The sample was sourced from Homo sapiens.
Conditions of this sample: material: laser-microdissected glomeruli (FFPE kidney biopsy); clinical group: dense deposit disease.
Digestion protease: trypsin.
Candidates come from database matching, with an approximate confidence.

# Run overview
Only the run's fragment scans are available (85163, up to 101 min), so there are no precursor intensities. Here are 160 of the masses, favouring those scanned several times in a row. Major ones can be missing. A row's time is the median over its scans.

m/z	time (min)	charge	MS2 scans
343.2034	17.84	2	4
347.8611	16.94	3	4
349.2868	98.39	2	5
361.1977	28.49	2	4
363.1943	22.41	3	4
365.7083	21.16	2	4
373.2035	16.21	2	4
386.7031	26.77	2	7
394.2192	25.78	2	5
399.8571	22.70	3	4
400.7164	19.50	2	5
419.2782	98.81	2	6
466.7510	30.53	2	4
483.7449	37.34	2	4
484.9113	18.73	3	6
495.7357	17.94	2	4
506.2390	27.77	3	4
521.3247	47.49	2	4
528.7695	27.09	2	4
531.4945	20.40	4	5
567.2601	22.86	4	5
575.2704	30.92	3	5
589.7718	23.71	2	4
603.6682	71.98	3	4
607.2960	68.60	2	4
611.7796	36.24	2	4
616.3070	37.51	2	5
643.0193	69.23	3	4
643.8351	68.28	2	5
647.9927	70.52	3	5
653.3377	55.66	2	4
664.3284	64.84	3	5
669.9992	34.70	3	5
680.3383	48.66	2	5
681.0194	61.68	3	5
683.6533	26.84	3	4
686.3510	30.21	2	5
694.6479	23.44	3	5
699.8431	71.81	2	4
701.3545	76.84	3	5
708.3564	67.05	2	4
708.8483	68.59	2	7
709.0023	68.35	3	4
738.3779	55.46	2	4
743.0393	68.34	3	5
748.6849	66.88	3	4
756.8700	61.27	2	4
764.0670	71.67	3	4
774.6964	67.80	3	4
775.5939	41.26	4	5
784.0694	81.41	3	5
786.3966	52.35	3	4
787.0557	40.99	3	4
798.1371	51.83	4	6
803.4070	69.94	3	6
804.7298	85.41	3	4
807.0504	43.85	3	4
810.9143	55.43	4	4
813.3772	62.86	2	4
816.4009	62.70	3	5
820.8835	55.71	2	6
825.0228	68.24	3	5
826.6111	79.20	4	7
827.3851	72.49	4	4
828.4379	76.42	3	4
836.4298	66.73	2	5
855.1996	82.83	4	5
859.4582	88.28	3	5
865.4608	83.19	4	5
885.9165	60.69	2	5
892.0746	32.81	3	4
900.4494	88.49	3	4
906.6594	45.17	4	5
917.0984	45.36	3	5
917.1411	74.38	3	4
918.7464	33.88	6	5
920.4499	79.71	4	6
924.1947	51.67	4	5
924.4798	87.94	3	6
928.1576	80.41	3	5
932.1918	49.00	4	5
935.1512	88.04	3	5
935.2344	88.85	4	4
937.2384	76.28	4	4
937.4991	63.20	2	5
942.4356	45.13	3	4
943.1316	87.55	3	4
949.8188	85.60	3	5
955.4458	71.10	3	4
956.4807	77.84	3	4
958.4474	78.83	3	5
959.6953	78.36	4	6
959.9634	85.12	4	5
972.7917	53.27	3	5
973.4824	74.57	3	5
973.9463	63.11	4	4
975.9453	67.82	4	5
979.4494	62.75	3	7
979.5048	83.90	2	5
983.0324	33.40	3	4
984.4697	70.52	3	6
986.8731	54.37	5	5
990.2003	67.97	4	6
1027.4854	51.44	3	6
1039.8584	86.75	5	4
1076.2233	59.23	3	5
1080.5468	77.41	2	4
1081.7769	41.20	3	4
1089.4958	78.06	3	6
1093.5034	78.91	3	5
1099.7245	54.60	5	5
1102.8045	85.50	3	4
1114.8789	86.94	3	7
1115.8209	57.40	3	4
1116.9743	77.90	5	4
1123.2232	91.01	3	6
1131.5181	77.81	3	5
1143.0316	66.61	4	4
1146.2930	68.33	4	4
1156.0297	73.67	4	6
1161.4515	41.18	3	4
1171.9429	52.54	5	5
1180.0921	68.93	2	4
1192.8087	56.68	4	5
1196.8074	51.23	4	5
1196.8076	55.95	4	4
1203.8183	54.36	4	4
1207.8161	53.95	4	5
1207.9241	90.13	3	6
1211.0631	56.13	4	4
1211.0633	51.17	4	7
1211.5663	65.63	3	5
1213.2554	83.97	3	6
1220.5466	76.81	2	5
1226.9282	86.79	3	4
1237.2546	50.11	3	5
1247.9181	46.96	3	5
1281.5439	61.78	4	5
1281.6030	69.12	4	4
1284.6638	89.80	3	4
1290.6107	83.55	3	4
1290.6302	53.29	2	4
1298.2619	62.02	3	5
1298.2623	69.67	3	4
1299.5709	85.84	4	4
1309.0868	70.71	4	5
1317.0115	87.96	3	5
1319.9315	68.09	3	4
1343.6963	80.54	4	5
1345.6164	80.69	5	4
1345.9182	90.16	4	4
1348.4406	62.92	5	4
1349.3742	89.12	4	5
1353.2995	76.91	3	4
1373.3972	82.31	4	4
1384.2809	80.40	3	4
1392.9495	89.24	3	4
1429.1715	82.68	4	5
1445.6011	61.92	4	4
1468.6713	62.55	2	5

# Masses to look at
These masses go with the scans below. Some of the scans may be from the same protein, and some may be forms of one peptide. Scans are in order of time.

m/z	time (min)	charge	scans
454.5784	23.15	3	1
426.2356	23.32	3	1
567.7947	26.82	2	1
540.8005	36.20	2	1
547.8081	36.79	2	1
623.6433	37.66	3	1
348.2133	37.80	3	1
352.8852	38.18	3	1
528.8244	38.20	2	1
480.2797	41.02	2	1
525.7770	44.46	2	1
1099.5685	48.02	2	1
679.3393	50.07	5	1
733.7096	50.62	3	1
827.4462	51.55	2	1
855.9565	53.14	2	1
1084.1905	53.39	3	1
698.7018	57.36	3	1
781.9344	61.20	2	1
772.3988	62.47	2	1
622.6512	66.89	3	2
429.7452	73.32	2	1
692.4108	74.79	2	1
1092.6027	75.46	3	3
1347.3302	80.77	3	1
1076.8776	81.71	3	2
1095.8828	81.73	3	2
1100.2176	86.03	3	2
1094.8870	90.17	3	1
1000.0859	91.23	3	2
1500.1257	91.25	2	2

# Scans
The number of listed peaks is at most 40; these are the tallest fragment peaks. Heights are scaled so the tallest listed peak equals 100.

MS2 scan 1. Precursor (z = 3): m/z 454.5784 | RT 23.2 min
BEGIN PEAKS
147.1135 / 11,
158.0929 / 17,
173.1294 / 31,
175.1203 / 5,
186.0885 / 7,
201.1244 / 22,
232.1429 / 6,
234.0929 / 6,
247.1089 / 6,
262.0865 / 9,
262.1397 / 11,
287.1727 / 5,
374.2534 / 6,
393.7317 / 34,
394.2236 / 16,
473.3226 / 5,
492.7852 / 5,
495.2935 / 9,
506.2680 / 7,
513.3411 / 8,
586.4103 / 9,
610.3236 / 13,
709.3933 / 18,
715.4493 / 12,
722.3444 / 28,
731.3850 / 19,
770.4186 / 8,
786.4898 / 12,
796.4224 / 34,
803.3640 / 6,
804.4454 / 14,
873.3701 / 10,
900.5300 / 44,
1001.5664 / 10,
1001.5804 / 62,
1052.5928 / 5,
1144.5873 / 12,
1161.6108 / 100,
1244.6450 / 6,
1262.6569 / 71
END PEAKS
ID: VTC(cam)TNAELVK(me)GR
Posterior probability: 90%
Source protein: Complement C5 (C5, P01031)
Assigned peaks: {"175.1203": "y1", "232.1429": "y2", "374.2534": "y3", "473.3226": "y4", "586.4103": "y5", "715.4493": "y6", "786.4898": "y7", "900.5300": "y8", "1001.5804": "y9", "1161.6108": "y10", "1262.6569": "y11", "201.1244": "b2", "158.0929": "y1-NH3", "492.7852": "y9-NH3^2", "1144.5873": "y10-NH3", "1244.6450": "y11-H2O", "173.1294": "a2", "186.0885": "NA internal", "234.0929": "TC(cam)-CO internal", "262.0865": "TC(cam) internal"}

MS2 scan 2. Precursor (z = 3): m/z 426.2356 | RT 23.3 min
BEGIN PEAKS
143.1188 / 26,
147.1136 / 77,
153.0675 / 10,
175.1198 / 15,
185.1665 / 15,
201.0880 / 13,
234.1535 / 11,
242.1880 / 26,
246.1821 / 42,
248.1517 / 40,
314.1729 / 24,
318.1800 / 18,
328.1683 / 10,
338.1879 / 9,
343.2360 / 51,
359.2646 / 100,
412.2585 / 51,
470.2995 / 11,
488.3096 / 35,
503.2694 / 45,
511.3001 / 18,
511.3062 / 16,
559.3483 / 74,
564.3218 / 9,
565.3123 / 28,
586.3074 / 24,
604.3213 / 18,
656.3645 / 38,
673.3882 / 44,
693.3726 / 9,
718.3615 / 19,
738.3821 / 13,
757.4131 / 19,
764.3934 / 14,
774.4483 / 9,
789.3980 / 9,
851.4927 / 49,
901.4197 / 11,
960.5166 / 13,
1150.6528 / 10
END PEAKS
ID: K(me)VTC(cam)TNAELVK
Posterior probability: 90%
Source protein: Complement C5 (C5, P01031)
Assigned peaks: {"147.1136": "y1", "246.1821": "y2", "359.2646": "y3", "488.3096": "y4", "559.3483": "y5", "673.3882": "y6", "774.4483": "y7", "242.1880": "b2", "343.2360": "b3", "503.2694": "b4", "604.3213": "b5", "718.3615": "b6", "789.3980": "b7", "470.2995": "y4-H2O", "656.3645": "y6-NH3", "757.4131": "y7-NH3", "586.3074": "b5-H2O", "901.4197": "b8-NH3", "201.0880": "AE internal", "314.1729": "AEL internal"}

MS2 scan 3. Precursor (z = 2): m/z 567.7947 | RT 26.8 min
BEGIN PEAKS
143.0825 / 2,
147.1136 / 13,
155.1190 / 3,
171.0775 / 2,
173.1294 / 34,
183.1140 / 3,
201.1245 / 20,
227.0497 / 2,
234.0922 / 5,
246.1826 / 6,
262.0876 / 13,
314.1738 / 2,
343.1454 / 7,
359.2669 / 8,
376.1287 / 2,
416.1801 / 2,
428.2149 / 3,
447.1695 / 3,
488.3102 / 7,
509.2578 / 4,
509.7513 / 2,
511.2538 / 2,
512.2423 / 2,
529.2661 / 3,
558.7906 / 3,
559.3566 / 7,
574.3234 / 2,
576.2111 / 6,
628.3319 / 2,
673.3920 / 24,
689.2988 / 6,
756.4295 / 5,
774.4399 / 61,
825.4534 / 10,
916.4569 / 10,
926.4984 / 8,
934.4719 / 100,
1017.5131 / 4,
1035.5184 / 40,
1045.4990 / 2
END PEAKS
Relative to scan 2, the neutral mass is about 142.11 Da lighter. Recurring here: scan 2's y1, y2, y3, y4, y6 and y7. Shifted by that mass: scan 2's b3 to 201.1245 (b2 here).
ID: VTC(cam)TNAELVK
Posterior probability: 99%
Source protein: Complement C5 (C5, P01031)
Assigned peaks: {"147.1136": "y1", "246.1826": "y2", "359.2669": "y3", "488.3102": "y4", "673.3920": "y6", "774.4399": "y7", "934.4719": "y8", "1035.5184": "y9", "201.1245": "b2", "756.4295": "y7-H2O", "916.4569": "y8-H2O", "1017.5131": "y9-H2O", "509.2578": "y9-H2O^2", "509.7513": "y9-NH3^2", "183.1140": "b2-H2O", "343.1454": "b3-H2O", "173.1294": "a2", "558.7906": "precursor-H2O^2", "234.0922": "TC(cam)-CO internal", "262.0876": "TC(cam) internal", "314.1738": "AEL internal", "376.1287": "C(cam)TN internal", "416.1801": "TNAE internal", "428.2149": "NAEL internal", "447.1695": "C(cam)TNA internal"}

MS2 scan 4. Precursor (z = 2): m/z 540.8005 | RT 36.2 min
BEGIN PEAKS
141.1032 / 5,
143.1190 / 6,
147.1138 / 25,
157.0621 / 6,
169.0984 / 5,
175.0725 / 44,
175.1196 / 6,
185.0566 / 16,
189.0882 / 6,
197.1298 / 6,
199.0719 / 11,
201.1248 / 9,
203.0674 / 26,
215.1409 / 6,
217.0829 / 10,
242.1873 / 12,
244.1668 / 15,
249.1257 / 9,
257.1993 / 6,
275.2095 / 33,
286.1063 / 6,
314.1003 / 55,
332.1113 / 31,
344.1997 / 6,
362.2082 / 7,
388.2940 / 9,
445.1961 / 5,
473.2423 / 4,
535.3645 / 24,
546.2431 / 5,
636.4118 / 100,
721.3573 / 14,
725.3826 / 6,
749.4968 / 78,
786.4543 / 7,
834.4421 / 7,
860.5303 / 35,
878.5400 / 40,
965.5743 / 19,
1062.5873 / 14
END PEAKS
ID: DSEITFIKK
Posterior probability: 99%
Source protein: Complement C5 (C5, P01031)
Assigned peaks: {"147.1138": "y1", "275.2095": "y2", "388.2940": "y3", "535.3645": "y4", "636.4118": "y5", "749.4968": "y6", "878.5400": "y7", "965.5743": "y8", "203.0674": "b2", "332.1113": "b3", "445.1961": "b4", "546.2431": "b5", "257.1993": "y2-H2O", "860.5303": "y7-H2O", "185.0566": "b2-H2O", "314.1003": "b3-H2O", "175.0725": "a2", "189.0882": "SE-CO internal", "197.1298": "IT-H2O internal", "199.0719": "SE-H2O internal", "215.1409": "IT internal", "217.0829": "SE internal", "242.1873": "IK internal", "249.1257": "TF internal", "344.1997": "ITF-H2O internal", "362.2082": "ITF internal"}

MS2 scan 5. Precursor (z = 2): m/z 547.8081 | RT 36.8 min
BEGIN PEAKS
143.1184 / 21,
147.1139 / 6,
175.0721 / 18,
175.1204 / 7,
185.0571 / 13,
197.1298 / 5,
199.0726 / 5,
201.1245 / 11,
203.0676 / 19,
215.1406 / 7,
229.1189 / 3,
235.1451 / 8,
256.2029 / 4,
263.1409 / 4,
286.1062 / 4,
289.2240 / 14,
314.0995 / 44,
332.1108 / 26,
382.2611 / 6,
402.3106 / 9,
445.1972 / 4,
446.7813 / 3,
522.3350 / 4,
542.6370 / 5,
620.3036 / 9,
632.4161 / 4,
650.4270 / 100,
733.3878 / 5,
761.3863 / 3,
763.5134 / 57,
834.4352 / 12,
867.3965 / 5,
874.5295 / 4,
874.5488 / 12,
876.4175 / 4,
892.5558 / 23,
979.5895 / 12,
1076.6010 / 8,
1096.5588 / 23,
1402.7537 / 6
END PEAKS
Against scan 4, the neutral mass is about 14.02 Da heavier. The peaks in common include scan 4's b2, b3, b4 and y1. Moved by the same mass: scan 4's y2 to 289.2240, y3 to 402.3106, y5 to 650.4270, y6 to 763.5134, y7 to 892.5558.
ID: DSEITFIK(me)K
Posterior probability: 80%
Could also be: DSEITFIKK(me), probability 10%
Source protein: Complement C5 (C5, P01031)
Assigned peaks (first sequence): {"147.1139": "y1", "289.2240": "y2", "402.3106": "y3", "650.4270": "y5", "763.5134": "y6", "382.2611": "y6^2", "892.5558": "y7", "446.7813": "y7^2", "979.5895": "y8", "203.0676": "b2", "332.1108": "b3", "445.1972": "b4", "632.4161": "y5-H2O", "874.5488": "y7-H2O", "185.0571": "b2-H2O", "314.0995": "b3-H2O", "175.0721": "a2", "197.1298": "IT-H2O internal", "215.1406": "IT internal", "256.2029": "IK(me) internal"}

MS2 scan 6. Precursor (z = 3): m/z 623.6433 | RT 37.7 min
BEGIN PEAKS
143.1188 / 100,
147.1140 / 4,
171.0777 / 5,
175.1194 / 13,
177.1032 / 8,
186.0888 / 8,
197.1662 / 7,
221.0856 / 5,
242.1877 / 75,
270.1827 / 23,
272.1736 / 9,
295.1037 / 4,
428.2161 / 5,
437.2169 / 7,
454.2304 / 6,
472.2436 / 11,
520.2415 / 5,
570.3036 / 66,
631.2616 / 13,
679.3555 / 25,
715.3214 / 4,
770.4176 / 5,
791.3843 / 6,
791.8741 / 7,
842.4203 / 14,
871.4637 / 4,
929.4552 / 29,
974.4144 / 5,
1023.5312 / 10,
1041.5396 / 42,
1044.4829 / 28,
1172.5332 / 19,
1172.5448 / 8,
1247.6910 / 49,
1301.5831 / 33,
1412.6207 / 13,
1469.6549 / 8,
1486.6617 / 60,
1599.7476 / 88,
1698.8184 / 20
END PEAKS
ID: (cam)-IVLGQEQDSYGGKFDR
Posterior probability: 80%
Source protein: Serum amyloid P-component (APCS, P02743), if the peptide is right
Assigned peaks: {"175.1194": "y1", "437.2169": "y3", "679.3555": "y6", "842.4203": "y7", "929.4552": "y8", "1044.4829": "y9", "1172.5332": "y10", "1301.5831": "y11", "715.3214": "y12^2", "1486.6617": "y13", "1599.7476": "y14", "1698.8184": "y15", "270.1827": "b2", "1412.6207": "y12-NH3", "143.1188": "a1", "242.1877": "a2", "186.0888": "GQ internal", "428.2161": "LGQE internal"}

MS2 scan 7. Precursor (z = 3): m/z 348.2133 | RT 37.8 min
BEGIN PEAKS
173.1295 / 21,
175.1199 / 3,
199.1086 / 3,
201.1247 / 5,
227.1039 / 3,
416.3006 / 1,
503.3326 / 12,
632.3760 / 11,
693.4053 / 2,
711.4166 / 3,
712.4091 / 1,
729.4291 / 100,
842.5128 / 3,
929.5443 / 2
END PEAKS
ID: ISLPESLKR
Posterior probability: 99%
Source protein: Complement C3 (C3, P01024)
Assigned peaks: {"175.1199": "y1", "416.3006": "y3", "503.3326": "y4", "632.3760": "y5", "729.4291": "y6", "842.5128": "y7", "929.5443": "y8", "201.1247": "b2", "711.4166": "y6-H2O", "712.4091": "y6-NH3", "173.1295": "a2", "199.1086": "PE-CO internal", "227.1039": "PE internal"}

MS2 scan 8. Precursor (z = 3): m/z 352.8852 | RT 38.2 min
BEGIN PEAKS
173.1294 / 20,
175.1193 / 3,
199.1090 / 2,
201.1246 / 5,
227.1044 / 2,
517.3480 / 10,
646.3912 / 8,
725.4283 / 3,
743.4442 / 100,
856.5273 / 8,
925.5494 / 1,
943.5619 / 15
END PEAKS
Compared with scan 7, the neutral mass is about 14.02 Da heavier. Recurring here: that scan's b2 and y1. Moved by the same mass: scan 7's y4 to 517.3480, y5 to 646.3912, y6 to 743.4442, y7 to 856.5273, y8 to 943.5619.
ID: ISLPESLK(me)R
Posterior probability: 85%
Source protein: Complement C3 (C3, P01024)
Assigned peaks: {"175.1193": "y1", "517.3480": "y4", "646.3912": "y5", "743.4442": "y6", "856.5273": "y7", "943.5619": "y8", "201.1246": "b2", "725.4283": "y6-H2O", "925.5494": "y8-H2O", "173.1294": "a2", "199.1090": "PE-CO internal", "227.1044": "PE internal"}

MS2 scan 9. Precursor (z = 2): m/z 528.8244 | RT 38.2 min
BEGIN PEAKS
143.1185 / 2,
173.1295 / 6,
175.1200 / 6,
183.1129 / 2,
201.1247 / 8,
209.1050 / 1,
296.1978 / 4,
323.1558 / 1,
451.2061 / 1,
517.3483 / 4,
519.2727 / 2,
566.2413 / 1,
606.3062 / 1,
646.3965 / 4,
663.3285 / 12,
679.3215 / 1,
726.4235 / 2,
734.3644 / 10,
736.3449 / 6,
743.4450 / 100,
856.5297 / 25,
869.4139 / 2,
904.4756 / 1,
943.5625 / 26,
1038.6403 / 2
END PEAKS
The same neutral mass as scan 8, in a different charge state and at about the same time. Recurring here: that scan's b2, y1, y4, y5, y6, y7 and y8.
ID: ISLPESLK(me)R
Posterior probability: 85%
Source protein: Complement C3 (C3, P01024)
Assigned peaks: {"175.1200": "y1", "517.3483": "y4", "646.3965": "y5", "743.4450": "y6", "856.5297": "y7", "943.5625": "y8", "201.1247": "b2", "726.4235": "y6-NH3", "183.1129": "b2-H2O", "296.1978": "b3-H2O", "173.1295": "a2"}

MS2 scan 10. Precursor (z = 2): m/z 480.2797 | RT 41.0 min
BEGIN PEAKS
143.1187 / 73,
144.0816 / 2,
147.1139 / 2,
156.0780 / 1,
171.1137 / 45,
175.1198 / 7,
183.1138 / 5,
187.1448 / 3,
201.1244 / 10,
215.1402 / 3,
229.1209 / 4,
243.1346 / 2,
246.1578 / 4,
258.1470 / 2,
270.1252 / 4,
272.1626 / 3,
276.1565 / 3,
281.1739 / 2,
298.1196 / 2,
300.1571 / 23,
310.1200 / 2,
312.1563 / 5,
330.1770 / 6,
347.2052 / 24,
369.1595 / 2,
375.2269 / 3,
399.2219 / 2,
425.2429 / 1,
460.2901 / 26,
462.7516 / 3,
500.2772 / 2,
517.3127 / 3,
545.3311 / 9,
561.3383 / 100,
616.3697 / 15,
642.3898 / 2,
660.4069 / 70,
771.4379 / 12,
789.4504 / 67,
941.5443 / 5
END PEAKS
ID: GLEVTITAR
Posterior probability: 99%
Source protein: Complement C3 (C3, P01024)
Assigned peaks: {"175.1198": "y1", "246.1578": "y2", "347.2052": "y3", "460.2901": "y4", "561.3383": "y5", "281.1739": "y5^2", "660.4069": "y6", "789.4504": "y7", "171.1137": "b2", "300.1571": "b3", "399.2219": "b4", "500.2772": "b5", "330.1770": "y3-NH3", "771.4379": "y7-H2O", "143.1187": "a2", "272.1626": "a3", "183.1138": "VT-H2O internal", "187.1448": "TI-CO internal", "201.1244": "VT internal", "215.1402": "TI internal", "229.1209": "EV internal", "243.1346": "LE internal"}

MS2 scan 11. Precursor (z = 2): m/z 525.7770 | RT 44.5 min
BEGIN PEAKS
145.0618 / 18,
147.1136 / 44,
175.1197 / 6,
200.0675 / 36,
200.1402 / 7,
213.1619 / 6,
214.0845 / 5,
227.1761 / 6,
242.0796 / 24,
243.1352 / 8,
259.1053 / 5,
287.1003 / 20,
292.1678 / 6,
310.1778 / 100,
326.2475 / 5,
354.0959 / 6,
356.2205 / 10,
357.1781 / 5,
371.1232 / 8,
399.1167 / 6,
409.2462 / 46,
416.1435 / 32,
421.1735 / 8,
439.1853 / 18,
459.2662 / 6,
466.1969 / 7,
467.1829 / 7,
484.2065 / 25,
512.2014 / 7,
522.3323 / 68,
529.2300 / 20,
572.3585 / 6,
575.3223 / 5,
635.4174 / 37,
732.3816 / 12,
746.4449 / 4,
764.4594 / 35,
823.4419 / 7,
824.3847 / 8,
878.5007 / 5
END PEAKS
ID: (cam)-DNELLVYK
Posterior probability: 85%
Source protein: Serum amyloid P-component (APCS, P02743)
Assigned peaks: {"147.1136": "y1", "310.1778": "y2", "409.2462": "y3", "522.3323": "y4", "635.4174": "y5", "764.4594": "y6", "878.5007": "y7", "287.1003": "b2", "416.1435": "b3", "529.2300": "b4", "292.1678": "y2-H2O", "746.4449": "y6-H2O", "399.1167": "b3-NH3", "512.2014": "b4-NH3", "145.0618": "a1", "259.1053": "a2", "213.1619": "LV internal", "227.1761": "LL internal", "243.1352": "EL internal", "326.2475": "LLV internal", "356.2205": "ELL internal", "357.1781": "NEL internal"}

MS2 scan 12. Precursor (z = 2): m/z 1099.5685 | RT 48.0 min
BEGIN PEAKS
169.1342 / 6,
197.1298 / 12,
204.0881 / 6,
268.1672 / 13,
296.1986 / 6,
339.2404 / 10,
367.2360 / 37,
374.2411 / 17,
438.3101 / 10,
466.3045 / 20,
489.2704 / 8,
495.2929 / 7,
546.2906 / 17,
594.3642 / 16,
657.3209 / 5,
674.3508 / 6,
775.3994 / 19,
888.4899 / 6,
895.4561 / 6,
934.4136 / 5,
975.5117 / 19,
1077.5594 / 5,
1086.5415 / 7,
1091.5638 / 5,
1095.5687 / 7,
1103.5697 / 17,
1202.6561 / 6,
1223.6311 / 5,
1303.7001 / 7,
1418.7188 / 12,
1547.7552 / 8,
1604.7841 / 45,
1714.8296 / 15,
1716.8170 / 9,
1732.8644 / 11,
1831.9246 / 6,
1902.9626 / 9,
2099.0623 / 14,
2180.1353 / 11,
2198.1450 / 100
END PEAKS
ID: VPVAVQGEDTVQSLTQGDGVAK
Posterior probability: 99%
Source protein: Complement C3 (C3, P01024)
Assigned peaks: {"374.2411": "y4", "489.2704": "y5", "546.2906": "y6", "674.3508": "y7", "775.3994": "y8", "888.4899": "y9", "975.5117": "y10", "1103.5697": "y11", "1202.6561": "y12", "1303.7001": "y13", "1418.7188": "y14", "1547.7552": "y15", "1604.7841": "y16", "1732.8644": "y17", "1831.9246": "y18", "1902.9626": "y19", "2099.0623": "y21", "197.1298": "b2", "296.1986": "b3", "367.2360": "b4", "466.3045": "b5", "594.3642": "b6", "895.4561": "b9", "1095.5687": "b11", "1223.6311": "b12", "657.3209": "y7-NH3", "1086.5415": "y11-NH3", "1714.8296": "y17-H2O", "1077.5594": "b11-H2O", "169.1342": "a2", "339.2404": "a4", "438.3101": "a5", "2198.1450": "precursor", "268.1672": "PVA internal", "495.2929": "PVAVQ internal"}

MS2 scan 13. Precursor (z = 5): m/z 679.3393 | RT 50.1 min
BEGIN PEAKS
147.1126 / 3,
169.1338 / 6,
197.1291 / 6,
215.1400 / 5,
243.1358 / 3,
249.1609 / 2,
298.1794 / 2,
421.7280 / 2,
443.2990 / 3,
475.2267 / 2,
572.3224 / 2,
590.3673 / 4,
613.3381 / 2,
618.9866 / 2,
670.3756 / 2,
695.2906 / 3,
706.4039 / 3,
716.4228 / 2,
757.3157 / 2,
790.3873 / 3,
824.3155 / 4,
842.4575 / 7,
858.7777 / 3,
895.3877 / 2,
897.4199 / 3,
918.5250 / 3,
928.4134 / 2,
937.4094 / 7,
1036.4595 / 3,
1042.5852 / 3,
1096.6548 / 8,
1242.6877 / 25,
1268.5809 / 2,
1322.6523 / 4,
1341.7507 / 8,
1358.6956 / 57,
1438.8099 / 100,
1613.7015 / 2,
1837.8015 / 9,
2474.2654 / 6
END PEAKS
ID: LESEETMVLEAHDAQGDVPVTVTVHDFPGK(me)K
Posterior probability: 40%
Source protein: Complement C3 (C3, P01024), if the peptide is right
Assigned peaks: {"147.1126": "y1", "443.2990": "y4", "590.3673": "y5", "842.4575": "y7", "421.7280": "y7^2", "1042.5852": "y9", "1242.6877": "y11", "1341.7507": "y12", "1438.8099": "y13", "613.3381": "y17^3", "2474.2654": "y23", "243.1358": "b2", "928.4134": "b17^2", "1837.8015": "b17-H2O", "215.1400": "a2", "169.1338": "VP-CO internal", "197.1291": "VP internal", "298.1794": "PVT internal"}

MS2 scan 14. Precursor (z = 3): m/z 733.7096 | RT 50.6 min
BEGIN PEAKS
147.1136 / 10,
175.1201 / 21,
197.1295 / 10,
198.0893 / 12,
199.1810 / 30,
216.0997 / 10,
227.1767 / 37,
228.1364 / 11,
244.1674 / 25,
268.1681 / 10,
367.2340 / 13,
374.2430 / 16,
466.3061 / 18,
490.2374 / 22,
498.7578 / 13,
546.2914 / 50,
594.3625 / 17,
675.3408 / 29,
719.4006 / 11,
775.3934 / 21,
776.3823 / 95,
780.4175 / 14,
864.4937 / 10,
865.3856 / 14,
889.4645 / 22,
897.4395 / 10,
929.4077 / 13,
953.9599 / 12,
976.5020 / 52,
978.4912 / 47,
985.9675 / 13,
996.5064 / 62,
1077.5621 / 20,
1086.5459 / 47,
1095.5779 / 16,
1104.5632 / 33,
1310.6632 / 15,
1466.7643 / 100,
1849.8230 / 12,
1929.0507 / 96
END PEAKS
Relative to scan 12, this peptide measures about 0.98 Da heavier. Recurring here: that scan's b2, b4, b5, b6, b11, y4 and y6. Shifted by that mass: that scan's y7 to 675.3408, y8 to 776.3823, y9 to 889.4645, y10 to 976.5020, y11 to 1104.5632.
ID: VPVAVQGEDTVQSLTQ(deam)GDGVAK
Posterior probability: 95%
Could also be: PVVAVQGEDTVQSLTQ(deam)GDGVAK, probability 5%
Source protein: Complement C3 (C3, P01024)
Assigned peaks (first sequence): {"147.1136": "y1", "374.2430": "y4", "546.2914": "y6", "675.3408": "y7", "776.3823": "y8", "889.4645": "y9", "976.5020": "y10", "1104.5632": "y11", "197.1295": "b2", "367.2340": "b4", "466.3061": "b5", "594.3625": "b6", "780.4175": "b8", "996.5064": "b10", "1095.5779": "b11", "1310.6632": "b13", "1086.5459": "y11-H2O", "978.4912": "b10-H2O", "1077.5621": "b11-H2O", "198.0893": "QS-H2O internal", "216.0997": "QS internal", "228.1364": "VQ internal", "268.1681": "PVA internal"}

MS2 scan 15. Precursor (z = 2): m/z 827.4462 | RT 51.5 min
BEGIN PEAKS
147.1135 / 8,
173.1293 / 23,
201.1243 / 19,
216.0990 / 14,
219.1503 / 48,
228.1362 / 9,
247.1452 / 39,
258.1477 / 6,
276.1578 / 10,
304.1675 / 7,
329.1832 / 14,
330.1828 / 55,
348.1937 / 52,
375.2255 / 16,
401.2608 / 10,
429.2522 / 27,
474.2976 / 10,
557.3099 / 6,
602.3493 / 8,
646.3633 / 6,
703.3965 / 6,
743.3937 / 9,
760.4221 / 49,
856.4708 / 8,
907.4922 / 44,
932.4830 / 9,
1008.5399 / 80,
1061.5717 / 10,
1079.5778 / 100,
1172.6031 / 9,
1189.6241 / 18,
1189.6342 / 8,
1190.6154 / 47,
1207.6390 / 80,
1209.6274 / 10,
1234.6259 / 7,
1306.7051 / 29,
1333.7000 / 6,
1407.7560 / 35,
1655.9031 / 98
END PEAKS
ID: FVTVQATFGTQVVEK
Posterior probability: 99%
Source protein: Complement C3 (C3, P01024)
Assigned peaks: {"147.1135": "y1", "276.1578": "y2", "375.2255": "y3", "474.2976": "y4", "602.3493": "y5", "703.3965": "y6", "760.4221": "y7", "907.4922": "y8", "1008.5399": "y9", "1079.5778": "y10", "1207.6390": "y11", "1306.7051": "y12", "1407.7560": "y13", "247.1452": "b2", "348.1937": "b3", "646.3633": "b6", "258.1477": "y2-H2O", "743.3937": "y7-NH3", "1061.5717": "y10-H2O", "1189.6241": "y11-H2O", "1190.6154": "y11-NH3", "330.1828": "b3-H2O", "429.2522": "b4-H2O", "557.3099": "b5-H2O", "219.1503": "a2", "173.1293": "VT-CO internal", "201.1243": "VT internal", "228.1362": "VQ internal", "329.1832": "TVQ internal"}

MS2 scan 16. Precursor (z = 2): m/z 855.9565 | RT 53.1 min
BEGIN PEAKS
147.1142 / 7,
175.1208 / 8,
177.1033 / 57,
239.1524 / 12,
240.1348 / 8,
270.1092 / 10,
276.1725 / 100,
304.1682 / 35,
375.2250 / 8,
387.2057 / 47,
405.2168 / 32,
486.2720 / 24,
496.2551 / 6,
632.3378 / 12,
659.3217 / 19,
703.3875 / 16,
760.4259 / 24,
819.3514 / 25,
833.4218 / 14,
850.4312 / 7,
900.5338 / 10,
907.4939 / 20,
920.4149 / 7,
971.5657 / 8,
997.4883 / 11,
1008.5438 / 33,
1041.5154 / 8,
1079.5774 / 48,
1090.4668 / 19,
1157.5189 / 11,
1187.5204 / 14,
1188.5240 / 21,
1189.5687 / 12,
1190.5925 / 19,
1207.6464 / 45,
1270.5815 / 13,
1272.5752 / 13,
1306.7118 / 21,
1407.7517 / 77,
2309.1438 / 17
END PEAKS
Against scan 15, the neutral mass is about 57.02 Da heavier. Recurring here: that scan's y3, y7, y8, y9, y10, y11, y12 and y13. Moved by the same mass: scan 15's b2 to 304.1682, b3 to 405.2168, b6 to 703.3875.
ID: (cam)-FVTVQATFGTQVVEK
Posterior probability: 65%
Source protein: Complement C3 (C3, P01024), if the peptide is right
Assigned peaks: {"147.1142": "y1", "375.2250": "y3", "760.4259": "y7", "907.4939": "y8", "1008.5438": "y9", "1079.5774": "y10", "1207.6464": "y11", "1306.7118": "y12", "1407.7517": "y13", "304.1682": "b2", "405.2168": "b3", "632.3378": "b5", "703.3875": "b6", "387.2057": "b3-H2O", "486.2720": "b4-H2O", "177.1033": "a1", "276.1725": "a2"}

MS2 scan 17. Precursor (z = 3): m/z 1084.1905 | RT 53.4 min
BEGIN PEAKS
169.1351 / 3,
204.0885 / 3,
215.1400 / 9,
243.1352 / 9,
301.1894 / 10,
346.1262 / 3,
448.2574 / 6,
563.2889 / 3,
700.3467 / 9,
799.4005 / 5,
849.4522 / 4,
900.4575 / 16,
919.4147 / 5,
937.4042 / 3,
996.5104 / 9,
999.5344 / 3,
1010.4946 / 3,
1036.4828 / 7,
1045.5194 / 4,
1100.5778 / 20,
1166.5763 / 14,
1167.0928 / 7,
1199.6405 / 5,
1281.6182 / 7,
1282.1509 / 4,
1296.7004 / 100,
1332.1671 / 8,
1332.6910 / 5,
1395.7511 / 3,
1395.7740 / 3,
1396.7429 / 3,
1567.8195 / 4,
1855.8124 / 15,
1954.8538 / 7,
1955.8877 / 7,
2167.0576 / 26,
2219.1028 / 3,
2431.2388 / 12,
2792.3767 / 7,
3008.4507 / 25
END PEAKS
ID: LESEETMVLEAHDAQGDVPVTVTVHDFPGK
Posterior probability: 99%
Source protein: Complement C3 (C3, P01024)
Assigned peaks: {"301.1894": "y3", "448.2574": "y4", "563.2889": "y5", "700.3467": "y6", "799.4005": "y7", "900.4575": "y8", "999.5344": "y9", "1100.5778": "y10", "1199.6405": "y11", "1296.7004": "y12", "1395.7740": "y13", "1567.8195": "y15", "1045.5194": "y20^2", "2219.1028": "y21", "1166.5763": "y22^2", "2431.2388": "y23", "1332.1671": "y25^2", "2792.3767": "y26", "3008.4507": "y28", "243.1352": "b2", "919.4147": "b8", "1855.8124": "b17", "1954.8538": "b18", "215.1400": "a2", "346.1262": "ESE internal"}

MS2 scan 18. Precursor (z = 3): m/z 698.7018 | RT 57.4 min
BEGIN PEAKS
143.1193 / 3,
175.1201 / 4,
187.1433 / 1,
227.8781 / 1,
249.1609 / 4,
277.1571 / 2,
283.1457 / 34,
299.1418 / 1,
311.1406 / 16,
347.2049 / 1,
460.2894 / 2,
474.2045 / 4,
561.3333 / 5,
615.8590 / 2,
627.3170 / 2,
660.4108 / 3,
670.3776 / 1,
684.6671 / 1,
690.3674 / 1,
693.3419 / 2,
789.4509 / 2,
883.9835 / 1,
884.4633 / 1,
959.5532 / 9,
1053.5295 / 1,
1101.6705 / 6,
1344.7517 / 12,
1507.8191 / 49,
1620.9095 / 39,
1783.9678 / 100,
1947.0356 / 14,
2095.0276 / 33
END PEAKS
Against scan 10, this peptide measures about 1134.54 Da heavier. Recurring here: scan 10's y1, y3, y4, y5, y6 and y7.
ID: FYYIYNEK(me)GLEVTITAR
Posterior probability: 90%
Source protein: Complement C3 (C3, P01024)
Assigned peaks: {"175.1201": "y1", "347.2049": "y3", "460.2894": "y4", "561.3333": "y5", "660.4108": "y6", "789.4509": "y7", "959.5532": "y9", "1101.6705": "y10", "615.8590": "y11^2", "1344.7517": "y12", "1507.8191": "y13", "1620.9095": "y14", "1783.9678": "y15", "1947.0356": "y16", "311.1406": "b2", "474.2045": "b3", "883.9835": "y15-NH3^2", "283.1457": "a2", "249.1609": "YI-CO internal", "277.1571": "YI internal"}

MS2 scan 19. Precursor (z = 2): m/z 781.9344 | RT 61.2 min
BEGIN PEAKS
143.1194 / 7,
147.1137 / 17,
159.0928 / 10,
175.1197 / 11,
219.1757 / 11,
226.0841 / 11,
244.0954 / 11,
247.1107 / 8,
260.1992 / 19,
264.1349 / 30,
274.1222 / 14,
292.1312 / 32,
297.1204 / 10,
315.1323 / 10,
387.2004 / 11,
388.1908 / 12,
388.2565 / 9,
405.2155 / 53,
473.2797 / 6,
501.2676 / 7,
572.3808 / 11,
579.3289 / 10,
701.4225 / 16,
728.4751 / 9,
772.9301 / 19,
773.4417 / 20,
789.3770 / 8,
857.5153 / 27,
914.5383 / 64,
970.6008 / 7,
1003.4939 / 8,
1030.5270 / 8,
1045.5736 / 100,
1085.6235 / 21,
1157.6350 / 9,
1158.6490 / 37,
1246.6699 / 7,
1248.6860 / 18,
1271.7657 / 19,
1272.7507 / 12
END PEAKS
ID: QYLIMGK(fo)EALQIK
Posterior probability: 90%
Source protein: Complement C5 (C5, P01031)
Assigned peaks: {"147.1137": "y1", "260.1992": "y2", "388.2565": "y3", "572.3808": "y5", "701.4225": "y6", "857.5153": "y7", "914.5383": "y8", "1045.5736": "y9", "292.1312": "b2", "405.2155": "b3", "274.1222": "b2-H2O", "387.2004": "b3-H2O", "388.1908": "b3-NH3", "264.1349": "a2", "772.9301": "precursor-H2O^2"}

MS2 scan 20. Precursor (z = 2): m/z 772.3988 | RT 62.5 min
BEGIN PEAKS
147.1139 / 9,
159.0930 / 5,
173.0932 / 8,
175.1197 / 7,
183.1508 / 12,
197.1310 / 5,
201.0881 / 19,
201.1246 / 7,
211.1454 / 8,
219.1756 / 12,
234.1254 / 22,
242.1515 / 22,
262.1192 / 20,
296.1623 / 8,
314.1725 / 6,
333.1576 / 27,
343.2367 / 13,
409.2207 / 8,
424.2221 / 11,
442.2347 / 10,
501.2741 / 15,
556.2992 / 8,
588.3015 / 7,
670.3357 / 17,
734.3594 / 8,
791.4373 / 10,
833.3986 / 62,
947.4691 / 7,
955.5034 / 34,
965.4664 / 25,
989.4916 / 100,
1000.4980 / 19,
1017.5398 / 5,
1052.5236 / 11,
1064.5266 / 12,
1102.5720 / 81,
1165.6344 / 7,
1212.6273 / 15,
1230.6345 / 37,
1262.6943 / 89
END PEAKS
ID: EALQIK(fo)YNFSFR
Posterior probability: 90%
Source protein: Complement C5 (C5, P01031)
Assigned peaks: {"175.1197": "y1", "409.2207": "y3", "670.3357": "y5", "833.3986": "y6", "989.4916": "y7", "1102.5720": "y8", "1230.6345": "y9", "201.0881": "b2", "314.1725": "b3", "442.2347": "b4", "1212.6273": "y9-H2O", "296.1623": "b3-H2O", "424.2221": "b4-H2O", "173.0932": "a2", "234.1254": "NF-CO internal", "242.1515": "LQ internal", "262.1192": "NF internal"}

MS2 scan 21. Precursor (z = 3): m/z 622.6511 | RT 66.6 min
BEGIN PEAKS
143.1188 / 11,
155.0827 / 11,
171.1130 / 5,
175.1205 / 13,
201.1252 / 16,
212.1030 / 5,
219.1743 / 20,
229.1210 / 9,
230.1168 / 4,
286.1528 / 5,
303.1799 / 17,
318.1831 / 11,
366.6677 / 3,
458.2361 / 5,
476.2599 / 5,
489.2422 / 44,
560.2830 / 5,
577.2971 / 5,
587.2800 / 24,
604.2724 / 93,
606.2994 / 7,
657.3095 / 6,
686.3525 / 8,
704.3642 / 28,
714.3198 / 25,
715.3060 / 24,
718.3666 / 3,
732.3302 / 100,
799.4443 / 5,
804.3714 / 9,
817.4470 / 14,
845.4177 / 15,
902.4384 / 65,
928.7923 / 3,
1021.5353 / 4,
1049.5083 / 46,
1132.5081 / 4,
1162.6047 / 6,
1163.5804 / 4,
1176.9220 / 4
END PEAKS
ID: VEGTAFVIFGIQDGEQR
Posterior probability: 99%
Source protein: Complement C3 (C3, P01024)
Assigned peaks: {"175.1205": "y1", "303.1799": "y2", "489.2422": "y4", "604.2724": "y5", "732.3302": "y6", "366.6677": "y6^2", "845.4177": "y7", "902.4384": "y8", "1049.5083": "y9", "1162.6047": "y10", "229.1210": "b2", "704.3642": "b7", "817.4470": "b8", "1021.5353": "b10", "286.1528": "y2-NH3", "714.3198": "y6-H2O", "715.3060": "y6-NH3", "587.2800": "b6-H2O", "686.3525": "b7-H2O", "799.4443": "b8-H2O", "201.1252": "a2", "143.1188": "GI-CO internal", "171.1130": "GI internal", "212.1030": "GTA-H2O internal", "230.1168": "GTA internal", "318.1831": "AFV internal"}

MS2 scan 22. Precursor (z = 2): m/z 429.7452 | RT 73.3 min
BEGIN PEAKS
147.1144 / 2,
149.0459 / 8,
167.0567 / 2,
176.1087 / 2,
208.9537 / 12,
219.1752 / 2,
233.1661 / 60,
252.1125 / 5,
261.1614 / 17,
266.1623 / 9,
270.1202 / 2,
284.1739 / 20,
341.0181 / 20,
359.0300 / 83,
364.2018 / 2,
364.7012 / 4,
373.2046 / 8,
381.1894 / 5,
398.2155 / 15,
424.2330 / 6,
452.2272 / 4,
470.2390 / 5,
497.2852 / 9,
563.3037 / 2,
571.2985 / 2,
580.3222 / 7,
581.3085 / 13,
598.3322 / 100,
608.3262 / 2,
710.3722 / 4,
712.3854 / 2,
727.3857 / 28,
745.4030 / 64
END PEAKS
ID: IFTVNHK
Posterior probability: 99%
Source protein: Complement C3 (C3, P01024)
Assigned peaks: {"147.1144": "y1", "284.1739": "y2", "398.2155": "y3", "497.2852": "y4", "598.3322": "y5", "745.4030": "y6", "373.2046": "y6^2", "261.1614": "b2", "712.3854": "b6", "266.1623": "y2-H2O", "381.1894": "y3-NH3", "580.3222": "y5-H2O", "581.3085": "y5-NH3", "727.3857": "y6-H2O", "364.2018": "y6-H2O^2", "233.1661": "a2", "252.1125": "NH internal", "452.2272": "TVNH internal"}

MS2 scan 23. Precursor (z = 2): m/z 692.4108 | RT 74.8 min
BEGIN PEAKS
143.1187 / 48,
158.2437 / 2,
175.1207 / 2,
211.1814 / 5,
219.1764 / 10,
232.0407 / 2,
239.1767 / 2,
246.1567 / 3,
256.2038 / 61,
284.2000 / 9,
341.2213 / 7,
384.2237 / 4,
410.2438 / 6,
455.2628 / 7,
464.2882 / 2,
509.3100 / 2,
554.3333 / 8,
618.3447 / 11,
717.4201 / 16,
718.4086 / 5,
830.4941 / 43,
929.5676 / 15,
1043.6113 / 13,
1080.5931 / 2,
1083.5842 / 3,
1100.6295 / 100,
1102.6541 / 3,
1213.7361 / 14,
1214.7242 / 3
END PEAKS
ID: (cam)-LLGNVLVC(cam)VLAR
Posterior probability: 70%
Source protein: Hemoglobin subunit delta (HBD, P02042) (or a close relative), if the peptide is right
Assigned peaks: {"175.1207": "y1", "246.1567": "y2", "618.3447": "y5", "717.4201": "y6", "830.4941": "y7", "929.5676": "y8", "1043.6113": "y9", "1100.6295": "y10", "1213.7361": "y11", "284.2000": "b2", "341.2213": "b3", "455.2628": "b4", "554.3333": "b5", "143.1187": "a1", "256.2038": "a2"}

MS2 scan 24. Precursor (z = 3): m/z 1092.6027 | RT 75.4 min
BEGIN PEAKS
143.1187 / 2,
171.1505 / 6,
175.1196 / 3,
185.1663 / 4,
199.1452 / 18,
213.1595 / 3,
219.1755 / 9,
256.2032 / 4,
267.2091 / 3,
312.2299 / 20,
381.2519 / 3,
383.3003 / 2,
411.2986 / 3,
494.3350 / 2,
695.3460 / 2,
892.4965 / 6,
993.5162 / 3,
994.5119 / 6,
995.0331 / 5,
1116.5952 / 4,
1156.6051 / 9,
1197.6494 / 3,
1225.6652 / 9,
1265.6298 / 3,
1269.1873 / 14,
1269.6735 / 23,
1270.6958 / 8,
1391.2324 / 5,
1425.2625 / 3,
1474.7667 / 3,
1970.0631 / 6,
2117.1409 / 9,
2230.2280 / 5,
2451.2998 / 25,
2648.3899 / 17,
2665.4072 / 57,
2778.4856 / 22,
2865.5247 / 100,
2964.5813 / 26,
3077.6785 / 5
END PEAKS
ID: no peptide assigned

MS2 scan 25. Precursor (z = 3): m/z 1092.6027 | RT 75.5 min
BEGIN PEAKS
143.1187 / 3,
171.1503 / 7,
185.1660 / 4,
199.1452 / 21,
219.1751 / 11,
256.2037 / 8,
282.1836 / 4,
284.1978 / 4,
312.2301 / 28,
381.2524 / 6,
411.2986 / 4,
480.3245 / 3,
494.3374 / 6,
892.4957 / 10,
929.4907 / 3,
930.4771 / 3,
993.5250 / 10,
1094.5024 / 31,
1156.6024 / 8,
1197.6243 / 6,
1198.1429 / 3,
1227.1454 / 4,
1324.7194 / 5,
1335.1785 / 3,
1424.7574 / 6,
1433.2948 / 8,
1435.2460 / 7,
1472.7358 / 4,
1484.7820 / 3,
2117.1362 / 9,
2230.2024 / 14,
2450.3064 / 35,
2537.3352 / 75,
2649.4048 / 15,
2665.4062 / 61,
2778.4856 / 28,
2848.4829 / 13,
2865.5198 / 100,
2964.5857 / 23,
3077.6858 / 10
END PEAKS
ID: VVLVSLQSGYLFIQTDK(me)TIYTPGSTVLYR
Posterior probability: 30%
Source protein: Complement C3 (C3, P01024), if the peptide is right
Assigned peaks: {"892.4957": "y8", "1156.6024": "y10", "2117.1362": "y18", "2450.3064": "y21", "2537.3352": "y22", "2665.4062": "y23", "2778.4856": "y24", "2865.5198": "y25", "2964.5857": "y26", "3077.6858": "y27", "199.1452": "b2", "312.2301": "b3", "411.2986": "b4", "2848.4829": "y25-NH3", "1424.7574": "y25-NH3^2", "480.3245": "b5-H2O", "171.1503": "a2"}

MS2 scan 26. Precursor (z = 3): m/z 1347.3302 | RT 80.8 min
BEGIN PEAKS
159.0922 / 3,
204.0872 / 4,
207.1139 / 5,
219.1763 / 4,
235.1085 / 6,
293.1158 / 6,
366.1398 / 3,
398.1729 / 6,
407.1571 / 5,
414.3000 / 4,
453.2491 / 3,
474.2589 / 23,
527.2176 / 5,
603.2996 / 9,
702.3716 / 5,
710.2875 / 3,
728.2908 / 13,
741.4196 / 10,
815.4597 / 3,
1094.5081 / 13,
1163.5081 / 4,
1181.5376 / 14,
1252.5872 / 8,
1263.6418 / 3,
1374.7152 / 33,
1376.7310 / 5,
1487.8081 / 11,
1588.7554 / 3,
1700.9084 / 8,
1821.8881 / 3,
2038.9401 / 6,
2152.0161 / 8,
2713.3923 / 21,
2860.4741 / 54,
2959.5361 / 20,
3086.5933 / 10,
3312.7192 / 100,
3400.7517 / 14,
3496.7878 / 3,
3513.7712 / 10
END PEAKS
ID: unidentified

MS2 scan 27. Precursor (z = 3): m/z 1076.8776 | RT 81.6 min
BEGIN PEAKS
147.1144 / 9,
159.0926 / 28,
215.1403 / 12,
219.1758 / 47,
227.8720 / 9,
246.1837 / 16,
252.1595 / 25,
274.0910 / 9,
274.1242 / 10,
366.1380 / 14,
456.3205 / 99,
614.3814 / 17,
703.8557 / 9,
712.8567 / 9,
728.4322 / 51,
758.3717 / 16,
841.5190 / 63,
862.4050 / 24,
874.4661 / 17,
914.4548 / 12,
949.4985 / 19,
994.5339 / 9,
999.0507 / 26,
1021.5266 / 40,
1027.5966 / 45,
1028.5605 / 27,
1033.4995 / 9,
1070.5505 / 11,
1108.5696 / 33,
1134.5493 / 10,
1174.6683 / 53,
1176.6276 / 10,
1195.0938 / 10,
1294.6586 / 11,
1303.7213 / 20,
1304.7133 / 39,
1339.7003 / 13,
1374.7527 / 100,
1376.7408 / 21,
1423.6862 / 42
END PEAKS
ID: FPAPVHIC(cam)VSWESSSGIAEFWINGTPLVK
Posterior probability: 99%
Source protein: Serum amyloid P-component (APCS, P02743)
Assigned peaks: {"147.1144": "y1", "246.1837": "y2", "456.3205": "y4", "614.3814": "y6", "728.4322": "y7", "841.5190": "y8", "1027.5966": "y9", "1174.6683": "y10", "1303.7213": "y11", "1374.7527": "y12", "1021.5266": "b9", "1108.5696": "b10", "1294.6586": "b11", "1423.6862": "b12", "862.4050": "b16-H2O^2", "274.1242": "IC(cam) internal", "159.0926": "immonium W"}

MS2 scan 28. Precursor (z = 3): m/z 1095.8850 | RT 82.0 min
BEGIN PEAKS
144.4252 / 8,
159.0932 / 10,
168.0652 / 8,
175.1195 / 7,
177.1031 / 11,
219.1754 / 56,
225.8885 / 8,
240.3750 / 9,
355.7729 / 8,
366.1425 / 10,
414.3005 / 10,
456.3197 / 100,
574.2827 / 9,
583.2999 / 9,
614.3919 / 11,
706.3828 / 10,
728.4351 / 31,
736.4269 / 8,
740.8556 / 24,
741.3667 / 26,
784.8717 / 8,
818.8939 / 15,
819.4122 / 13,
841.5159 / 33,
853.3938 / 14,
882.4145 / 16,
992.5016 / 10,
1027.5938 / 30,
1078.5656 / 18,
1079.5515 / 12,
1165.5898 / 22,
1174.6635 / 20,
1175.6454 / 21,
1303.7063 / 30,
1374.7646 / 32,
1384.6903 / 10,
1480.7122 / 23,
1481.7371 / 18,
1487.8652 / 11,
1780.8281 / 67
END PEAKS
ID: FPAPVH(cam)IC(cam)VSWESSSGIAEFWINGTPLVK
Posterior probability: 15%
Could also be: (cam)-FPAPVHIC(cam)VSWESSSGIAEFWINGTPLVK, probability 15%
Source protein: Serum amyloid P-component (APCS, P02743), if the peptide is right
Assigned peaks (first sequence): {"456.3197": "y4", "614.3919": "y6", "728.4351": "y7", "841.5159": "y8", "1027.5938": "y9", "1174.6635": "y10", "1303.7063": "y11", "1374.7646": "y12", "706.3828": "b6", "1078.5656": "b9", "1165.5898": "b10", "583.2999": "b10^2", "1480.7122": "b12", "740.8556": "b12^2", "574.2827": "b10-H2O^2", "818.8939": "b14-H2O^2", "1780.8281": "b16-H2O", "159.0932": "immonium W"}

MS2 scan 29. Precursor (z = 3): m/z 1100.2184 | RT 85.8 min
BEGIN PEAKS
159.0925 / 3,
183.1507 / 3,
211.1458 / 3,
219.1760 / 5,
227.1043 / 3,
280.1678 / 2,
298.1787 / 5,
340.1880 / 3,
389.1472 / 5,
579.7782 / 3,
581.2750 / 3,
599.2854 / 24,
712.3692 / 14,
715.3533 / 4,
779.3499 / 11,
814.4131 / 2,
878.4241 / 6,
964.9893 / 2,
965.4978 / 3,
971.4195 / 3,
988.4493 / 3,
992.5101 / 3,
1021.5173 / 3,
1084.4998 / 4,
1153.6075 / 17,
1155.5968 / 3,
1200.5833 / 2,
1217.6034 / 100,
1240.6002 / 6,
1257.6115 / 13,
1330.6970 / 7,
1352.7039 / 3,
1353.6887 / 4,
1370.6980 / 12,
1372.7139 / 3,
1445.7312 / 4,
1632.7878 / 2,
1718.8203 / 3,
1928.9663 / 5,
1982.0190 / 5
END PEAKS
ID: QDSLSSQNQLGVLPLSWDIPELVNM(ox)GQWK
Posterior probability: 90%
Source protein: Complement C3 (C3, P01024)
Assigned peaks: {"779.3499": "y6", "878.4241": "y7", "1217.6034": "y10", "1330.6970": "y11", "1445.7312": "y12", "1718.8203": "y14", "1928.9663": "y16", "964.9893": "y16^2", "1021.5173": "y17^2", "988.4493": "b9", "1257.6115": "b12", "1370.6980": "b13", "715.3533": "y6-CH4SO", "1153.6075": "y10-CH4SO", "1200.5833": "y10-NH3", "971.4195": "b9-NH3", "1084.4998": "b10-NH3", "1240.6002": "b12-NH3", "1352.7039": "b13-H2O", "1353.6887": "b13-NH3", "183.1507": "LP-CO internal", "211.1458": "LP internal", "227.1043": "PE internal", "280.1678": "PLS-H2O internal", "298.1787": "PLS internal", "340.1880": "IPE internal", "389.1472": "SWD internal", "599.2854": "PLSWD internal", "712.3692": "PLSWDI internal", "159.0925": "immonium W", "965.4978": "y16^2 iso1"}

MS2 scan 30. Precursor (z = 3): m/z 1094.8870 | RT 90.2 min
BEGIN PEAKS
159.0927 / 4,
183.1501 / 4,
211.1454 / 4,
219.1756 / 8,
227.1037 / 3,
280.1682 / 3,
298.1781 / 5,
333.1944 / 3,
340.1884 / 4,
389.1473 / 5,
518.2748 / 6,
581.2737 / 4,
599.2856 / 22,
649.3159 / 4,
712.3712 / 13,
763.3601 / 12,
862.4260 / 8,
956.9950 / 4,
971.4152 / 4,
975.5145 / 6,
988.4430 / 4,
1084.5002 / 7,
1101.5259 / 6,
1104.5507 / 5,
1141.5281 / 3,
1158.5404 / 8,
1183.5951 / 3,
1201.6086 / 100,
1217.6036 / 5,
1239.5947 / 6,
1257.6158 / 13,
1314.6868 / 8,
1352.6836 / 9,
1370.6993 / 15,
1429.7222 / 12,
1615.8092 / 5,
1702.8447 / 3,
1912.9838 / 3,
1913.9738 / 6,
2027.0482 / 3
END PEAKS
Against scan 29, this peptide measures about 15.99 Da lighter. Recurring here: scan 29's b9, b12 and b13. Shifted by that mass: that scan's y6 to 763.3601, y7 to 862.4260, y10 to 1201.6086, y11 to 1314.6868, y12 to 1429.7222.
ID: QDSLSSQNQLGVLPLSWDIPELVNMGQWK
Posterior probability: 99%
Source protein: Complement C3 (C3, P01024)
Assigned peaks: {"333.1944": "y2", "518.2748": "y4", "649.3159": "y5", "763.3601": "y6", "862.4260": "y7", "975.5145": "y8", "1104.5507": "y9", "1201.6086": "y10", "1314.6868": "y11", "1429.7222": "y12", "1615.8092": "y13", "1702.8447": "y14", "1912.9838": "y16", "956.9950": "y16^2", "988.4430": "b9", "1101.5259": "b10", "1158.5404": "b11", "1257.6158": "b12", "1370.6993": "b13", "1183.5951": "y10-H2O", "971.4152": "b9-NH3", "1084.5002": "b10-NH3", "1141.5281": "b11-NH3", "1239.5947": "b12-H2O", "1352.6836": "b13-H2O", "183.1501": "LP-CO internal", "211.1454": "LP internal", "227.1037": "PE internal", "280.1682": "PLS-H2O internal", "298.1781": "PLS internal", "340.1884": "IPE internal", "389.1473": "SWD internal", "599.2856": "PLSWD internal", "712.3712": "PLSWDI internal", "159.0927": "immonium W", "1913.9738": "y16 iso1"}

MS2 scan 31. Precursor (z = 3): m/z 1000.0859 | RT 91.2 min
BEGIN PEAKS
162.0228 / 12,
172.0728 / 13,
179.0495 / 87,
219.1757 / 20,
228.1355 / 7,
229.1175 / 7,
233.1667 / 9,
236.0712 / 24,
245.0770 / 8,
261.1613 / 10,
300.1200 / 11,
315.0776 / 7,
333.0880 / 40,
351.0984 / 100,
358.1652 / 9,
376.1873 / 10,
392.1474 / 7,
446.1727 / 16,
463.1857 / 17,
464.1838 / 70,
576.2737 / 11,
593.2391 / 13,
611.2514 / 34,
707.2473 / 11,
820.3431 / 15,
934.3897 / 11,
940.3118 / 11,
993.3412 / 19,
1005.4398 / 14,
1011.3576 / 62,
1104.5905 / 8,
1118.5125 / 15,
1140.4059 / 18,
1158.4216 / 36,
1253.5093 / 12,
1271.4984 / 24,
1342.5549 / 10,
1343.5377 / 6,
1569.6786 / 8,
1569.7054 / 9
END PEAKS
ID: DTTC(cam)SSC(cam)QAFLANLDEFAEDIFLNGC(cam)
Posterior probability: 90%
Source protein: Complement C5 (C5, P01031)
Assigned peaks: {"179.0495": "y1", "236.0712": "y2", "940.3118": "b8", "1011.3576": "b9", "1158.4216": "b10", "1271.4984": "b11", "1342.5549": "b12", "1569.6786": "b14", "333.0880": "y3-NH3", "446.1727": "y4-NH3", "593.2391": "y5-NH3", "300.1200": "b3-H2O", "993.3412": "b9-H2O", "1140.4059": "b10-H2O", "1253.5093": "b11-H2O", "172.0728": "NG internal", "228.1355": "NL internal", "229.1175": "LD internal", "233.1667": "FL-CO internal", "245.0770": "DE internal", "261.1613": "FL internal", "358.1652": "LDE internal", "376.1873": "DIF internal", "392.1474": "DEF internal", "463.1857": "DEFA internal"}

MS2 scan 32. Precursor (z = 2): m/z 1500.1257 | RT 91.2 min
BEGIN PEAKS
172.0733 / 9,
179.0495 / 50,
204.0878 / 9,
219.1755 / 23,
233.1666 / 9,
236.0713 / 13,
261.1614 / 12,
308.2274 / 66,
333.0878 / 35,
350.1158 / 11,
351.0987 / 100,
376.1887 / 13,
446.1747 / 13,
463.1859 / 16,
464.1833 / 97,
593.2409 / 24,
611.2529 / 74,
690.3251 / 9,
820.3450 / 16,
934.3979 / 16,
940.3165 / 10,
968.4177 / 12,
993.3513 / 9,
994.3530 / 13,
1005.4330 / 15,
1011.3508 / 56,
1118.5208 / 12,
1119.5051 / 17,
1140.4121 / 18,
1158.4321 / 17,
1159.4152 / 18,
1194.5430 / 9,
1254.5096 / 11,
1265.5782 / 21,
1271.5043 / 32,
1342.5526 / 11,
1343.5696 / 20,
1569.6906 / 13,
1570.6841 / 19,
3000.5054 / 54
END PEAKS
Compared with scan 31, the neutral mass is about 1.00 Da heavier. The peaks in common include scan 31's b8, b9, b10, b11, b12, b14, y1 and y2.
ID: DTTC(cam)SSC(cam)QAFLANLDEFAEDIFLN(deam)GC(cam)
Posterior probability: 90%
Source protein: Complement C5 (C5, P01031)
Assigned peaks: {"179.0495": "y1", "236.0713": "y2", "351.0987": "y3", "464.1833": "y4", "611.2529": "y5", "968.4177": "y8", "940.3165": "b8", "1011.3508": "b9", "1158.4321": "b10", "1271.5043": "b11", "1342.5526": "b12", "1569.6906": "b14", "333.0878": "y3-H2O", "446.1747": "y4-H2O", "993.3513": "b9-H2O", "1140.4121": "b10-H2O", "233.1666": "FL-CO internal", "261.1614": "FL internal", "376.1887": "DIF internal", "463.1859": "DEFA internal", "1570.6841": "b14 iso1"}

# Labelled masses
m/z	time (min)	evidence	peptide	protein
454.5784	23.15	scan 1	VTC(cam)TNAELVK(me)GR	C5
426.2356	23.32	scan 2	K(me)VTC(cam)TNAELVK	C5
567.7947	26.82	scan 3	VTC(cam)TNAELVK	C5
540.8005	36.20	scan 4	DSEITFIKK	C5
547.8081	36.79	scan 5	DSEITFIK(me)K (site uncertain)	C5
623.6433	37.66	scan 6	(cam)-IVLGQEQDSYGGKFDR (uncertain)	APCS, if the peptide is right
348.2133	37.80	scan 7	ISLPESLKR	C3
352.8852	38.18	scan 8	ISLPESLK(me)R	C3
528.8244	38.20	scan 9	ISLPESLK(me)R	C3
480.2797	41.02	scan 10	GLEVTITAR	C3
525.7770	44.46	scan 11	(cam)-DNELLVYK	APCS
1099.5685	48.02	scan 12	VPVAVQGEDTVQSLTQGDGVAK	C3
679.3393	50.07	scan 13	LESEETMVLEAHDAQGDVPVTVTVHDFPGK(me)K (only a guess)	C3, if the peptide is right
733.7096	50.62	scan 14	VPVAVQGEDTVQSLTQ(deam)GDGVAK	C3
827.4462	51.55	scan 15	FVTVQATFGTQVVEK	C3
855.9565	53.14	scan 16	(cam)-FVTVQATFGTQVVEK (uncertain)	C3, if the peptide is right
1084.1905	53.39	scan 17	LESEETMVLEAHDAQGDVPVTVTVHDFPGK	C3
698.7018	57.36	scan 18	FYYIYNEK(me)GLEVTITAR	C3
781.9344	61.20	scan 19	QYLIMGK(fo)EALQIK	C5
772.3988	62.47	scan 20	EALQIK(fo)YNFSFR	C5
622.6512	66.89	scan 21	VEGTAFVIFGIQDGEQR	C3
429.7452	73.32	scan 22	IFTVNHK	C3
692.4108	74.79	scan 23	(cam)-LLGNVLVC(cam)VLAR (uncertain)	HBD (or a close relative), if the peptide is right
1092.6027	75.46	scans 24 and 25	VVLVSLQSGYLFIQTDK(me)TIYTPGSTVLYR (only a guess)	C3, if the peptide is right
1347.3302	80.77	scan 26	unassigned	-
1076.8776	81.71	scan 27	FPAPVHIC(cam)VSWESSSGIAEFWINGTPLVK	APCS
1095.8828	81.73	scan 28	FPAPVH(cam)IC(cam)VSWESSSGIAEFWINGTPLVK (only a guess)	APCS, if the peptide is right
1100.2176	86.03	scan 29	QDSLSSQNQLGVLPLSWDIPELVNM(ox)GQWK	C3
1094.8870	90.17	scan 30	QDSLSSQNQLGVLPLSWDIPELVNMGQWK	C3
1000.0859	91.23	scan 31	DTTC(cam)SSC(cam)QAFLANLDEFAEDIFLNGC(cam)	C5
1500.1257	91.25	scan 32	DTTC(cam)SSC(cam)QAFLANLDEFAEDIFLN(deam)GC(cam)	C5

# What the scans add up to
- Scans 1, 2, 3, 4, 5, 19, 20, 31 and 32: 7 peptides of Complement C5 (C5, P01031). These scans cover residues 1595-1634 and 1651-1676 of its 1676 residues.
- Scans 7, 8, 9, 10, 12, 14, 15, 17, 18, 21, 22, 29 and 30: 9 peptides of Complement C3 (C3, P01024). These scans cover residues 36-65, 105-119, 149-155, 177-205, 242-258, 265-290 and 387-408 of its 1663 residues. Scans 13, 16 and 25 may belong here too.
- Scans 11 and 27: 2 peptides of Serum amyloid P-component (APCS, P02743). These scans cover residues 77-84 and 107-135 of its 223 residues. Scans 6 and 28 may belong here too.